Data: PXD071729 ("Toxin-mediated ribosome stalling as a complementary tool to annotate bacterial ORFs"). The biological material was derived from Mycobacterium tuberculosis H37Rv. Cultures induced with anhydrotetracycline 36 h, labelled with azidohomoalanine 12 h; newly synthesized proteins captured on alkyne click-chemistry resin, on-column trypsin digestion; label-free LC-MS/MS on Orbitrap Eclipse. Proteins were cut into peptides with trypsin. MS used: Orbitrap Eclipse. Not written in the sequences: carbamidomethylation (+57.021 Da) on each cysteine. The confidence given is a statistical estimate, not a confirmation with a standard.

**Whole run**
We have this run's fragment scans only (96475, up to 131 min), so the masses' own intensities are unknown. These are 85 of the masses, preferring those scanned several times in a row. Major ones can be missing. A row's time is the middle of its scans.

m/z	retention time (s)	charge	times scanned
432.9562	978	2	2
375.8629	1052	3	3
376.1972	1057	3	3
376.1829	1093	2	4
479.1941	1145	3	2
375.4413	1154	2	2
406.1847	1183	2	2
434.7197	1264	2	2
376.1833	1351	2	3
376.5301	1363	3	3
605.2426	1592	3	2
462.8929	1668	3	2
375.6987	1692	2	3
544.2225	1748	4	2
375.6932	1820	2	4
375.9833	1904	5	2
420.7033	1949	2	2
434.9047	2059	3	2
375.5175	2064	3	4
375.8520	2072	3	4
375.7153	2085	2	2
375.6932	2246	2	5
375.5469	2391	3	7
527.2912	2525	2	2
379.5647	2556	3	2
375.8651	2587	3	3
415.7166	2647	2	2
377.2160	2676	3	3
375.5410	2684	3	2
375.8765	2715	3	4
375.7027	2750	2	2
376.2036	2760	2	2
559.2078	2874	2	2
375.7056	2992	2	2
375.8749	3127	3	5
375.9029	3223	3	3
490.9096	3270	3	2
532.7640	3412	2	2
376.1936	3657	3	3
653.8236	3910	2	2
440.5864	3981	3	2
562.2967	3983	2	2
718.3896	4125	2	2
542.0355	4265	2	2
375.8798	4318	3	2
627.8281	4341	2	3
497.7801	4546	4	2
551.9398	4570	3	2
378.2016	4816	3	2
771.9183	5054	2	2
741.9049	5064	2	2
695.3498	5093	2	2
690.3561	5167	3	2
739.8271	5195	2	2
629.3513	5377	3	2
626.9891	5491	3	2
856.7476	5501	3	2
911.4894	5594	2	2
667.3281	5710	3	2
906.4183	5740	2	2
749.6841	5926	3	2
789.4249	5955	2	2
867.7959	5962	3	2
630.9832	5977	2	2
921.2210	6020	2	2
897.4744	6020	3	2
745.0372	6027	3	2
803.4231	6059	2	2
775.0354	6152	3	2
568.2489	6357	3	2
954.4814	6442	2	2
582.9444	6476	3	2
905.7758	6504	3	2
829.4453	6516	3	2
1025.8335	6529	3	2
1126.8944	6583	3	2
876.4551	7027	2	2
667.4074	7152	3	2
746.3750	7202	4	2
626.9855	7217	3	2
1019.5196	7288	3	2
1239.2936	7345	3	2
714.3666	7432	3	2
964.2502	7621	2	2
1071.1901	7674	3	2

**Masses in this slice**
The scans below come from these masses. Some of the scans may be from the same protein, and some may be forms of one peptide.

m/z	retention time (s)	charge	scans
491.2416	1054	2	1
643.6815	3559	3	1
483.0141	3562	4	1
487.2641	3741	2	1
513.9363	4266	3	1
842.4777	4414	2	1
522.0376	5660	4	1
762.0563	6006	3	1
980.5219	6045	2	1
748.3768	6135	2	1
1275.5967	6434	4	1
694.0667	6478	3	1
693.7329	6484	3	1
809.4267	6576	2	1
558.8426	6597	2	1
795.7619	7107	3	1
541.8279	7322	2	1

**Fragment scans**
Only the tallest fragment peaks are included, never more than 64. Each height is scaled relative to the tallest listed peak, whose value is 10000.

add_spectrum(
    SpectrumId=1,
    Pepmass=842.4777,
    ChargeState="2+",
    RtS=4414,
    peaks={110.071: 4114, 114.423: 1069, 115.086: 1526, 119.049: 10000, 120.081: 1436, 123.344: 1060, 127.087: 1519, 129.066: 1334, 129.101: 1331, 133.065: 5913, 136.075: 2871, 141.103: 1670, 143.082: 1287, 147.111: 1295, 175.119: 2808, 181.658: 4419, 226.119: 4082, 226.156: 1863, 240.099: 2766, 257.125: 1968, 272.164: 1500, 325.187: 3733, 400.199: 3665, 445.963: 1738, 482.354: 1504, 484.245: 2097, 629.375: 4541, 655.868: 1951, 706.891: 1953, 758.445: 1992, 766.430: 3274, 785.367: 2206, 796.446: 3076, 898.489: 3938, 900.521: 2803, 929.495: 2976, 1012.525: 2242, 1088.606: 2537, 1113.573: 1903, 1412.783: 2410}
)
Fragment assignments: no assignments
What it could be: unidentified

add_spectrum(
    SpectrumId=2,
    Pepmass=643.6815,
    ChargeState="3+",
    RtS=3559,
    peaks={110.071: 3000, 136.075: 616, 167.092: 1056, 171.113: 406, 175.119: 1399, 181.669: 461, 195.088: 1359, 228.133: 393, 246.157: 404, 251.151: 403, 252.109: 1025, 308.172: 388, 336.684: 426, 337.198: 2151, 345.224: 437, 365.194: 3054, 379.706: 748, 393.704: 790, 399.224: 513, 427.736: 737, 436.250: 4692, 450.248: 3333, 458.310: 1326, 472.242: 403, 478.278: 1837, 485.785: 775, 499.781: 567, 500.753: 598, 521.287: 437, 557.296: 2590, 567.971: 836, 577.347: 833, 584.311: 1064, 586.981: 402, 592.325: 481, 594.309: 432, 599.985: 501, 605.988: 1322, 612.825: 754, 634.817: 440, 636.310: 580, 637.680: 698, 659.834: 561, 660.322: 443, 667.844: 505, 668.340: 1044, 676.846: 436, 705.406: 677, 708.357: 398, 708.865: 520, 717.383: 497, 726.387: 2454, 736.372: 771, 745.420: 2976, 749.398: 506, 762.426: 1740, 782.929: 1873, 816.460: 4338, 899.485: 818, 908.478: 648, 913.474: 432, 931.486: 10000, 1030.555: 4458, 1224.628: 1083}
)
Fragment assignments:
- y1, 175.12
- y2, 246.16
- y3, 345.22
- y4, 458.31
- y7, 745.42
- y8, 816.46
- y9, 931.49
- y10, 1030.56
- y11^2, 584.31
- y12, 1224.63
- y12^2, 612.83
- y13^2, 676.85
- y14^2, 726.39
- y15^2, 782.93
- y16^3, 567.97
- y17^3, 586.98
- y18^2, 908.48
- y18^3, 605.99
- b2, 171.11
- b3, 228.13
- b4, 365.19
- b5, 478.28
- b6, 577.35
- b7, 705.41
- b8, 762.43
- b9, 899.49
- b9^2, 450.25
- b10^2, 499.78
- b11^2, 557.30
- b15^2, 736.37
- y9-H2O, 913.47
- y13-H2O^2, 667.84
- y13-NH3^2, 668.34
- y14-H2O^2, 717.38
- b13-NH3^2, 634.82
- a4, 337.20
- p-H2O^3, 637.68
- internal GH-CO, 167.09
- internal GH, 195.09
- internal HI, 251.15
- internal GGH, 252.11
- internal GHI, 308.17
- internal GEIV, 399.22
- immonium H, 110.07
What it could be:
- LGGHIVQGHVDATGEIVAR | 99%

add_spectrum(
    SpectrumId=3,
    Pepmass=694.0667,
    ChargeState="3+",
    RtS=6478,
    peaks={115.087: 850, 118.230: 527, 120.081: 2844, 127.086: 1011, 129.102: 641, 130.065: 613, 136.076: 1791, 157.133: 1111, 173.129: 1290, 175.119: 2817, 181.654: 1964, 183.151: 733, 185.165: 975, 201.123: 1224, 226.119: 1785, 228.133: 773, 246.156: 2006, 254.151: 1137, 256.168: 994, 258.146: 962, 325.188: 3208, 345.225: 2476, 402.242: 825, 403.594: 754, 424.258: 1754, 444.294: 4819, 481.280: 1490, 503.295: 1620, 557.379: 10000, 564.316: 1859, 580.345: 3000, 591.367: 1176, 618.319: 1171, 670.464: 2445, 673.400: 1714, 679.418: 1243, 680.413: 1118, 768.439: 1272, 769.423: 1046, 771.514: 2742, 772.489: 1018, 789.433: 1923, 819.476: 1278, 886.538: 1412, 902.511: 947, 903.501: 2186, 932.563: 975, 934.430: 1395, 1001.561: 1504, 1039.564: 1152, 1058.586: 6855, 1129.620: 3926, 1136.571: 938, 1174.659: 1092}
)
Fragment assignments:
- y1, 175.12
- y2, 246.16
- y3, 345.23
- y4, 444.29
- y5, 557.38
- y6, 670.46
- y7, 771.51
- y8, 886.54
- y9, 1001.56
- y10, 1058.59
- y11, 1129.62
- b3, 256.17
- b5, 481.28
- b6, 580.35
- b7, 679.42
- y18-H2O^2, 903.50
- b9-H2O, 819.48
- b10-H2O, 932.56
- a2, 115.09
- internal PQ, 226.12
- internal QV, 228.13
- internal VGT, 258.15
- internal PQV, 325.19
- internal PQVV, 424.26
What it could be:
- AALPQVVGTIAGDDTILVVAR isolated at M+1 | 99%

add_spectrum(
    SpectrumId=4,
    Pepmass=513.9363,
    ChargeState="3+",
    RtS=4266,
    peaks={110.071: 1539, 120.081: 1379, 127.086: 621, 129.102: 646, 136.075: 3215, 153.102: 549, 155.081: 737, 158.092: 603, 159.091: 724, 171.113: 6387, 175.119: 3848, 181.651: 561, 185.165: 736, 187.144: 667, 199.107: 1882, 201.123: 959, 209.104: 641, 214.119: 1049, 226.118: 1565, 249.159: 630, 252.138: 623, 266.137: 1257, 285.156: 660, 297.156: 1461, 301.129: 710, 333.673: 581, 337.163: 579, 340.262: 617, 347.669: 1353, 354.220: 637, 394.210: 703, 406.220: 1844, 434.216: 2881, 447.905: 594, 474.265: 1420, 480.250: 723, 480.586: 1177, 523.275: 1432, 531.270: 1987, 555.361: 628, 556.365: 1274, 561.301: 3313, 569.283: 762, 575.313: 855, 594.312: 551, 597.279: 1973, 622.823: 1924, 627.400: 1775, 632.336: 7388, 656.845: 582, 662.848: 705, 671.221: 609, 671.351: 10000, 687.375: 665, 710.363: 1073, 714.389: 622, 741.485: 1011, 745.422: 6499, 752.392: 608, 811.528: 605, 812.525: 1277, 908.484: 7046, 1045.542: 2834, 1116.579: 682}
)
Fragment assignments:
- y1, 175.12
- y4, 474.27
- y5, 561.30
- y6, 632.34
- y7, 745.42
- y8, 908.48
- y9, 1045.54
- y9^2, 523.28
- y10, 1116.58
- y11^2, 594.31
- y12^2, 622.82
- y13^2, 671.35
- y13^3, 447.91
- y14^3, 480.25
- b2, 199.11
- b12^2, 569.28
- y1-NH3, 158.09
- a2, 171.11
- internal PG-CO, 127.09
- internal PG, 155.08
- internal AH, 209.10
- internal PGA, 226.12
- internal PGAA, 297.16
- internal HY, 301.13
- internal GAAH, 337.16
- internal PPGAA, 394.21
- internal PGAAH, 434.22
- internal PPGAAH, 531.27
- internal PGAAHY, 597.28
- immonium H, 110.07
- immonium Y, 136.08
- y14^3+i, 480.59
What it could be:
- TPPGAAHYLASAIDR | 99%

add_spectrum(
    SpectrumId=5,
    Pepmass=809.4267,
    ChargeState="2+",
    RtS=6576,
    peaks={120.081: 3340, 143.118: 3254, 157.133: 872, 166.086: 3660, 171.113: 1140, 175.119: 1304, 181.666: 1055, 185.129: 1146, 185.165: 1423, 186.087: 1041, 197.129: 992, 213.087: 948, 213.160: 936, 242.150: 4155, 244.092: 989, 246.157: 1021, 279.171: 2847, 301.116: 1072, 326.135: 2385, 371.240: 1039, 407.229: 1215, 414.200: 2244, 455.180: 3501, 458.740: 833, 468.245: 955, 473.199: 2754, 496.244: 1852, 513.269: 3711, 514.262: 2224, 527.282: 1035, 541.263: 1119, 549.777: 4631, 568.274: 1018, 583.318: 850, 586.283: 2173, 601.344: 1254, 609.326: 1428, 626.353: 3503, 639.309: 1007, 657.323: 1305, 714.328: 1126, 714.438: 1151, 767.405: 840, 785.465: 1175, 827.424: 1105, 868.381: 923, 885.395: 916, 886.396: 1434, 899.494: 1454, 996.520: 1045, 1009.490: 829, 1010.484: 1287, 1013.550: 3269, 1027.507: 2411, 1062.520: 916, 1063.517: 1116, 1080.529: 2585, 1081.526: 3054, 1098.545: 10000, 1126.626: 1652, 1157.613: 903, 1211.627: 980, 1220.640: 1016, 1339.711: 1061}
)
Fragment assignments: no assignments
What it could be: none found

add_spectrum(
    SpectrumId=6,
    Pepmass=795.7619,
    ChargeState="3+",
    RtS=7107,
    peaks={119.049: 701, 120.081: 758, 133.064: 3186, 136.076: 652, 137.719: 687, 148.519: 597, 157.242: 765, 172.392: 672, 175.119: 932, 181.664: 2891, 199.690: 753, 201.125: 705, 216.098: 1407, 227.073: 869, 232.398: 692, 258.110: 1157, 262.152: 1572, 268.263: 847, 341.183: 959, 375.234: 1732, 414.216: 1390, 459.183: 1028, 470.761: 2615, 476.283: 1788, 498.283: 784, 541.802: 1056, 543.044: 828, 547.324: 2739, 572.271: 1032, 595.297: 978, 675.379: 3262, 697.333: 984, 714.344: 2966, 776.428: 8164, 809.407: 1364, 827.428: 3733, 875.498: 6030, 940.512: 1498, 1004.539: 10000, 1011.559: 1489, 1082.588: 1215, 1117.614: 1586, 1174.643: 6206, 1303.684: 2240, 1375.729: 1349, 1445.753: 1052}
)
Fragment assignments:
- y1, 175.12
- y2, 262.15
- y3, 375.23
- y4, 476.28
- y5, 547.32
- y6, 675.38
- y7, 776.43
- y8, 875.50
- y9, 1004.54
- y10, 1117.61
- y11, 1174.64
- y12, 1303.68
- y14, 1445.75
- b2, 216.10
- b4, 459.18
- b5, 572.27
- b7, 714.34
- b8, 827.43
- b9, 940.51
- b10, 1011.56
- b11, 1082.59
- b8-H2O, 809.41
- internal VT, 201.13
- internal AEG, 258.11
What it could be:
- SQNELAALLAAEGIEVTQATLSR | 99%

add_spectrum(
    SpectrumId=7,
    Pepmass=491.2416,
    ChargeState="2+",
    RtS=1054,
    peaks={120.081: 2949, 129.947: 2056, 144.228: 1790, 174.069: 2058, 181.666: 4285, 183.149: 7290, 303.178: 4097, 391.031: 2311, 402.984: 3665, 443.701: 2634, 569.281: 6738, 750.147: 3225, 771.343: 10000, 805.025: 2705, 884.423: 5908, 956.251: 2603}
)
Fragment assignments:
- y2, 303.18
- y4, 569.28
- y6, 771.34
- y7, 884.42
- a2, 183.15
What it could be:
- PLSDHEQR | 99%

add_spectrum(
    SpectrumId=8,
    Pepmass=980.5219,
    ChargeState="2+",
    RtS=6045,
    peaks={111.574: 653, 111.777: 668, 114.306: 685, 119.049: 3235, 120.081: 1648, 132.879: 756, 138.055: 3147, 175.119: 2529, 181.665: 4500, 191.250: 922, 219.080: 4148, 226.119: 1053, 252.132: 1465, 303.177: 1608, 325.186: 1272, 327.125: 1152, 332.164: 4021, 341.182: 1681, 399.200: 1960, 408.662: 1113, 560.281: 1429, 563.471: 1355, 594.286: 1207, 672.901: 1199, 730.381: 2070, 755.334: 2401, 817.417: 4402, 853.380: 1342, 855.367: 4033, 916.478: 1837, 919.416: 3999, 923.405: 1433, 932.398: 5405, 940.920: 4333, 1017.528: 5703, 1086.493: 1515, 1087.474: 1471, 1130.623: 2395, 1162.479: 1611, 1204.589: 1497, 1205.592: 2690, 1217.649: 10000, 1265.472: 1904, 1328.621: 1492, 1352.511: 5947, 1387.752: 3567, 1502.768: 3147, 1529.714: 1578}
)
Fragment assignments:
- y1, 175.12
- y2, 303.18
- y5, 560.28
- y7, 730.38
- y8, 817.42
- y9, 916.48
- y10, 1017.53
- y11, 1130.62
- y12, 1217.65
- y14, 1387.75
- y15, 1502.77
- b4-H2O, 341.18
What it could be:
- GSITVDGISLTVSGLGAEQR | 99%

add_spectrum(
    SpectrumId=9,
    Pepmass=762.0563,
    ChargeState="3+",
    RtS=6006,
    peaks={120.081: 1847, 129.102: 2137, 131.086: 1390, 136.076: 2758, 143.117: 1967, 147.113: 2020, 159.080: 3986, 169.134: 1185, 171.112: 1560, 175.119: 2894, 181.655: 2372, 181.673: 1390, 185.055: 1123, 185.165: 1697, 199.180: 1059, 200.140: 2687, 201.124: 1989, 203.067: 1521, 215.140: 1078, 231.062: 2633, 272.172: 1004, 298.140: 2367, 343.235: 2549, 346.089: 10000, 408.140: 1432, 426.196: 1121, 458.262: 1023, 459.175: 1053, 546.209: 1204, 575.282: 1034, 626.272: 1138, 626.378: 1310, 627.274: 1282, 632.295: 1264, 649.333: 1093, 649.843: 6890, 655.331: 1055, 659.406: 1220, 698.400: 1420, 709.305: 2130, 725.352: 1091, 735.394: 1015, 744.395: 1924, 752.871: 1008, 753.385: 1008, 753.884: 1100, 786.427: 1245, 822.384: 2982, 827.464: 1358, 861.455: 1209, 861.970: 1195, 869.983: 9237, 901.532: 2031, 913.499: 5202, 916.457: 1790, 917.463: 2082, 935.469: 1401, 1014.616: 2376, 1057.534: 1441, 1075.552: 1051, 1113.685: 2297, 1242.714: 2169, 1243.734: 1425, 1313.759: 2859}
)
Fragment assignments:
- y1, 147.11
- y6, 659.41
- y8, 901.53
- y9, 1014.62
- y10, 1113.69
- y11, 1242.71
- y12, 1313.76
- y16^2, 869.98
- y17^2, 913.50
- b2, 231.06
- b3, 346.09
- b4, 459.18
- b5, 546.21
- y1-H2O, 129.10
- y16-NH3^2, 861.46
- a2, 203.07
- internal PAE, 298.14
- internal PAEQ, 426.20
What it could be:
- DDDLSPAEQAEVLELAAELKK | 99%

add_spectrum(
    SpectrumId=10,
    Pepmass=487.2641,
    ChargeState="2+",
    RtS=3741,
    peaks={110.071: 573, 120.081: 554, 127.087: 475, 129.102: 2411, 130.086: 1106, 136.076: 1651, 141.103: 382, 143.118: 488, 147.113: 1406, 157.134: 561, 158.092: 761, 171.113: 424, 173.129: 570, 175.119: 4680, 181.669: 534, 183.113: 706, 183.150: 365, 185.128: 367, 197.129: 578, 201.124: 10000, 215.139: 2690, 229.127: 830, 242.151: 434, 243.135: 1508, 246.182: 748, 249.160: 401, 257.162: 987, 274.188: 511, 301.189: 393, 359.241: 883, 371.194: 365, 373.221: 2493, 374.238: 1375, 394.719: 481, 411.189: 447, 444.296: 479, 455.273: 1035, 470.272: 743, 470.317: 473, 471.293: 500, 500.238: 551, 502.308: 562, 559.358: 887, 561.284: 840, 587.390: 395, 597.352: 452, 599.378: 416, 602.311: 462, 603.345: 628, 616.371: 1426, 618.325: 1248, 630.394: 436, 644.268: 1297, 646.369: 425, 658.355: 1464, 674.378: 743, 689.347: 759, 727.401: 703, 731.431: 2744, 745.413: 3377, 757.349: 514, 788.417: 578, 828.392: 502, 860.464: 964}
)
Fragment assignments:
- y1, 147.11
- y2, 246.18
- y4, 374.24
- y6, 616.37
- y7, 745.41
- y1-H2O, 129.10
- y1-NH3, 130.09
- y7-H2O, 727.40
- a2, 201.12
- internal LGA, 242.15
- internal ELGA, 371.19
What it could be:
- DLEELGAVK | 98%

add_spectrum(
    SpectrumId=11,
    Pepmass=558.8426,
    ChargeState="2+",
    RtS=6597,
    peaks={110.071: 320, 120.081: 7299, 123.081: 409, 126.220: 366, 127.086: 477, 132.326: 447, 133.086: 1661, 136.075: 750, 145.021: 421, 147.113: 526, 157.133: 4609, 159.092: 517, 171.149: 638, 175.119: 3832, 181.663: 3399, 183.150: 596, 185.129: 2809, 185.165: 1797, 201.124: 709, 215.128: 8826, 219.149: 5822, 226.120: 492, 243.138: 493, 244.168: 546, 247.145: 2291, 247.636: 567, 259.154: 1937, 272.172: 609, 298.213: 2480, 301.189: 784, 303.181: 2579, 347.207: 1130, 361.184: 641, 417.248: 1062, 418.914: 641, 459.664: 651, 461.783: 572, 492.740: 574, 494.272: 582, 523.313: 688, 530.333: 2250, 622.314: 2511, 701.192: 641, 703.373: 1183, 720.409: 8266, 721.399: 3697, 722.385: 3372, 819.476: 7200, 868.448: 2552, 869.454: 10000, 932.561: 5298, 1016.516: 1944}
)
Fragment assignments:
- y1, 175.12
- y3, 417.25
- y4, 530.33
- y5, 720.41
- y6, 819.48
- y7, 932.56
- b2, 185.13
- b3, 298.21
- y5-NH3, 703.37
- a2, 157.13
- immonium W, 159.09
What it could be:
- ALLVW[+3.9949]LLER | 90%

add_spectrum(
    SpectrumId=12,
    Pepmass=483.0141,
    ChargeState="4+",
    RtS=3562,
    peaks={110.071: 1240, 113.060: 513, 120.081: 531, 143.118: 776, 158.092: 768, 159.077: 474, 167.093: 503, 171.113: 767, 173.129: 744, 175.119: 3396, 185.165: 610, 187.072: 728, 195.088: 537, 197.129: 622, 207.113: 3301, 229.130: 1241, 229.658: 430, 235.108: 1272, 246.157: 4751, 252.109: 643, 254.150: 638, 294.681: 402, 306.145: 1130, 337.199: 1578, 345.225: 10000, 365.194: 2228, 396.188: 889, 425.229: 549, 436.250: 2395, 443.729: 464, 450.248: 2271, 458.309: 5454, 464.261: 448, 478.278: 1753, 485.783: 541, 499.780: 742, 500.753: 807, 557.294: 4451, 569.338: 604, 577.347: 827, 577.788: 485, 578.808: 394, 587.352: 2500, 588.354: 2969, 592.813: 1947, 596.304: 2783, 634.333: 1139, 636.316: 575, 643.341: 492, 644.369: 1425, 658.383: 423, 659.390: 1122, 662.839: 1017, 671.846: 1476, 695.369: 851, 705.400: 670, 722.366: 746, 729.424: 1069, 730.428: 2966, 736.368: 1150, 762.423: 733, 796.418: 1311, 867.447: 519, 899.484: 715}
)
The same neutral mass as scan 2, in a different charge state and at about the same time. Recurring here: scan 2's b9^2, b10^2, b11^2, b15^2, y1, y2, y3 and y4.
Fragment assignments:
- y1, 175.12
- y2, 246.16
- y3, 345.23
- y4, 458.31
- y4^2, 229.66
- y5, 587.35
- y6, 644.37
- b2, 171.11
- b4, 365.19
- b5, 478.28
- b6, 577.35
- b7, 705.40
- b8, 762.42
- b9, 899.48
- b9^2, 450.25
- b10^2, 499.78
- b11^2, 557.29
- b12^2, 592.81
- b13^2, 643.34
- b14^2, 671.85
- b15^2, 736.37
- y1-NH3, 158.09
- y2-NH3, 229.13
- y5-H2O, 569.34
- b13-H2O^2, 634.33
- b14-H2O^2, 662.84
- a2, 143.12
- a4, 337.20
- internal TG, 159.08
- internal GH-CO, 167.09
- internal DA, 187.07
- internal GH, 195.09
- internal GGH, 252.11
- immonium H, 110.07
What it could be:
- LGGHIVQGHVDATGEIVAR | 99%

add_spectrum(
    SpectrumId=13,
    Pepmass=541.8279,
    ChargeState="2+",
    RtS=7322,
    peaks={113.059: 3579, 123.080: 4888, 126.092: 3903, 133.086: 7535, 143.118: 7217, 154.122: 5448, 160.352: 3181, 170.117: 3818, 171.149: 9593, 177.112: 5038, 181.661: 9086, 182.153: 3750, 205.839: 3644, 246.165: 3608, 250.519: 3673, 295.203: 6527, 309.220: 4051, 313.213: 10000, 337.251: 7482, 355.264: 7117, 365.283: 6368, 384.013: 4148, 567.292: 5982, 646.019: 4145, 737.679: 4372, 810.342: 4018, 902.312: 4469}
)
Fragment assignments: no assignments
What it could be: unknown

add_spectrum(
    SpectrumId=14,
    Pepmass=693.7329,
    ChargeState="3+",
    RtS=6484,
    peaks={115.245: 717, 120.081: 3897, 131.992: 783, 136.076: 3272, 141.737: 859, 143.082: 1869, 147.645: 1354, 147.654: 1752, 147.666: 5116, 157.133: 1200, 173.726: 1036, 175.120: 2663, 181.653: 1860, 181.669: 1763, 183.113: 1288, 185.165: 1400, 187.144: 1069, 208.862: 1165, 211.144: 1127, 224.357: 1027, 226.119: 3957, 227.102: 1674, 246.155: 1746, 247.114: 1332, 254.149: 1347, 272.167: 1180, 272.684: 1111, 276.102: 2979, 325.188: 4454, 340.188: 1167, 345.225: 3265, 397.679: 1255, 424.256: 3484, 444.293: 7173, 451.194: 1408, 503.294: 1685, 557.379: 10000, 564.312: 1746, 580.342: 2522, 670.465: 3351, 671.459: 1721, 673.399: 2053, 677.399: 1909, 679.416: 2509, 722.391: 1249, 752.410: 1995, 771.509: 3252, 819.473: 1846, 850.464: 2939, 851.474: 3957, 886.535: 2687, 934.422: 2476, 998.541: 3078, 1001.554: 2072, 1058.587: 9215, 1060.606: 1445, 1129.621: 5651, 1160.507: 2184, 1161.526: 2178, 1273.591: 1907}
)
Fragment assignments:
- y1, 175.12
- y2, 246.16
- y3, 345.23
- y4, 444.29
- y5, 557.38
- y6, 670.47
- y7, 771.51
- y8, 886.54
- y9, 1001.55
- y10, 1058.59
- y11, 1129.62
- b2, 143.08
- b6, 580.34
- b7, 679.42
- b9-H2O, 819.47
- b12-H2O, 1060.61
- internal LP, 211.14
- internal PQ, 226.12
- internal PQV, 325.19
- internal PQVV, 424.26
What it could be:
- AALPQVVGTIAGDDTILVVAR | 99%

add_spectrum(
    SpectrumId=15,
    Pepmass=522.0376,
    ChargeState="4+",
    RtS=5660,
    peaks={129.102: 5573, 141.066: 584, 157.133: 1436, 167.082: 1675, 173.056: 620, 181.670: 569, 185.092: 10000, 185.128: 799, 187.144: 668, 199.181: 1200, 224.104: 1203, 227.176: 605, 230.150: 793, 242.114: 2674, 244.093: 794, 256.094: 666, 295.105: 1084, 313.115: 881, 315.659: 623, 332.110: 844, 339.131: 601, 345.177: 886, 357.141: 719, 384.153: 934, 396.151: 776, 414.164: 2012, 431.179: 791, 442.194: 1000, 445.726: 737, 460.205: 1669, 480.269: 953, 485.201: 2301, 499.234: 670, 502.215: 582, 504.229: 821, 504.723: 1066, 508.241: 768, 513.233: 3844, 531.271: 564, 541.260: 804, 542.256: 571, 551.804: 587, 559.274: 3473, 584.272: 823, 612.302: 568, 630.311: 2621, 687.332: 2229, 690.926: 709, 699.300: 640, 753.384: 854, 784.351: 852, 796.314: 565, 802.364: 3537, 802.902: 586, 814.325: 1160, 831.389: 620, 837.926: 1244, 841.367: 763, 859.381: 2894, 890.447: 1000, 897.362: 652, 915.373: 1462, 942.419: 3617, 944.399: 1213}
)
Fragment assignments:
- y4, 480.27
- y6, 753.38
- y7, 890.45
- y7^2, 445.73
- y9^2, 551.80
- y15^2, 837.93
- b2, 227.18
- a2, 199.18
What it could be:
- LLALADSDAIVLHCLPAHR | 90%

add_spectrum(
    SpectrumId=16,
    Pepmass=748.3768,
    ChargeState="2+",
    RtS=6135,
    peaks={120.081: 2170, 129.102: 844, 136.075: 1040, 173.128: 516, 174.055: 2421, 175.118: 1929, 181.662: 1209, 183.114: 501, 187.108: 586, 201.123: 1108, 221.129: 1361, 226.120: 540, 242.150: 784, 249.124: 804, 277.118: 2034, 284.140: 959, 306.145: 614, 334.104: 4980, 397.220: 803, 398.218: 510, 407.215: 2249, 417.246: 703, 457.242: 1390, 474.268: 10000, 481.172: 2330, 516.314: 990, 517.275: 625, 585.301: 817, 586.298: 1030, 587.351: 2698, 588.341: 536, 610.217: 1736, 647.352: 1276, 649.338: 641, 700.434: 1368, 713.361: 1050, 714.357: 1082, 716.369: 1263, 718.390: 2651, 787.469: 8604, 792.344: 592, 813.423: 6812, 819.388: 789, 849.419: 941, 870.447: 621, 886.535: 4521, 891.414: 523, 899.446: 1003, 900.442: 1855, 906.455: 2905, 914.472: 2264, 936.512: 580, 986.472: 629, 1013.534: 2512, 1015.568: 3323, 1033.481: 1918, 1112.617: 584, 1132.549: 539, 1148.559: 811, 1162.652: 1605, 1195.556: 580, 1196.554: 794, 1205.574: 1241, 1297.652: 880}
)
Fragment assignments:
- y1, 175.12
- y4, 474.27
- y5, 587.35
- y6, 700.43
- y7, 787.47
- y8, 886.54
- y9, 1015.57
- y10, 1162.65
- b2, 334.10
- b3, 481.17
- b4, 610.22
- y4-NH3, 457.24
- internal SL-CO, 173.13
- internal SL-H2O, 183.11
- internal VS, 187.11
- internal SL, 201.12
- internal FE-CO, 249.12
- internal FE, 277.12
- immonium F, 120.08
What it could be:
- DW[+31.9898]FEVSLIPTTR | 90%

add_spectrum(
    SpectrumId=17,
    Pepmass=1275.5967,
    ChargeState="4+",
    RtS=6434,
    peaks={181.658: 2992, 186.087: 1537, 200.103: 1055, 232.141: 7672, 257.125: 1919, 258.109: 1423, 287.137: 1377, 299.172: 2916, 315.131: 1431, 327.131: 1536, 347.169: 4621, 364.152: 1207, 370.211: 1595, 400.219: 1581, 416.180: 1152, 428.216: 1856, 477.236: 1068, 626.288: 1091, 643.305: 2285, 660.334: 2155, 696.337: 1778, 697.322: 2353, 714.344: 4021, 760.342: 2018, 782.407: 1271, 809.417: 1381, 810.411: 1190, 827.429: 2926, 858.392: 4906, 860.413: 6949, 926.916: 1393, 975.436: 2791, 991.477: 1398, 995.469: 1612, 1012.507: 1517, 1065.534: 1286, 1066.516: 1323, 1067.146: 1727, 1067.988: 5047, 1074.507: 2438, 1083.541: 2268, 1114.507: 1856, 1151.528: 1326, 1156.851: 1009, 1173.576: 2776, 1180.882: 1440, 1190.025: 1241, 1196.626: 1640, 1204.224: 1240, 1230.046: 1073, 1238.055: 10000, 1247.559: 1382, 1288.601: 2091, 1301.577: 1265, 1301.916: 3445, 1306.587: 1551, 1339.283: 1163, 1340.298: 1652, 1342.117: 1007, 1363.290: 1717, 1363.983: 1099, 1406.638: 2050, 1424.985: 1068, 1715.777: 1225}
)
Fragment assignments: no assignments
What it could be: no reliable match

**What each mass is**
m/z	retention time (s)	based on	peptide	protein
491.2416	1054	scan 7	PLSDHEQR	Probable conserved transmembrane protein (O53503)
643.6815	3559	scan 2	LGGHIVQGHVDATGEIVAR	ribE
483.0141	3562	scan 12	LGGHIVQGHVDATGEIVAR	ribE
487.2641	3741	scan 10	DLEELGAVK	argF
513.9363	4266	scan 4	TPPGAAHYLASAIDR	argF
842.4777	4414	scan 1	unassigned	-
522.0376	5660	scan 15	LLALADSDAIVLHCLPAHR	argF
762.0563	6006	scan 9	DDDLSPAEQAEVLELAAELKK	argF
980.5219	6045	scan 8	GSITVDGISLTVSGLGAEQR	ribE
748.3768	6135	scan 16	DW[+31.9898]FEVSLIPTTR	ribE
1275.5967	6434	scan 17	unassigned	-
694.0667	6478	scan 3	AALPQVVGTIAGDDTILVVAR isolated at M+1	argF
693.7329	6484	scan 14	AALPQVVGTIAGDDTILVVAR	argF
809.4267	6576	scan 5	unassigned	-
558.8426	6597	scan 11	ALLVW[+3.9949]LLER	argF
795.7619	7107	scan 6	SQNELAALLAAEGIEVTQATLSR	argF
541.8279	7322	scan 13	unassigned	-

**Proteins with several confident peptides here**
- Scans 2, 8, 12 and 16: 3 peptides of Riboflavin synthase (ribE, P9WK35). These scans cover residues 94-112 and 137-168 of its 201 residues.
- Scans 3, 4, 6, 9, 10, 11, 14 and 15: 7 peptides of Multifunctional fusion protein (argF, A0A655IZ28). These scans cover residues 8-28, 251-269, 298-306, 352-383 and 435-470 of its 486 residues.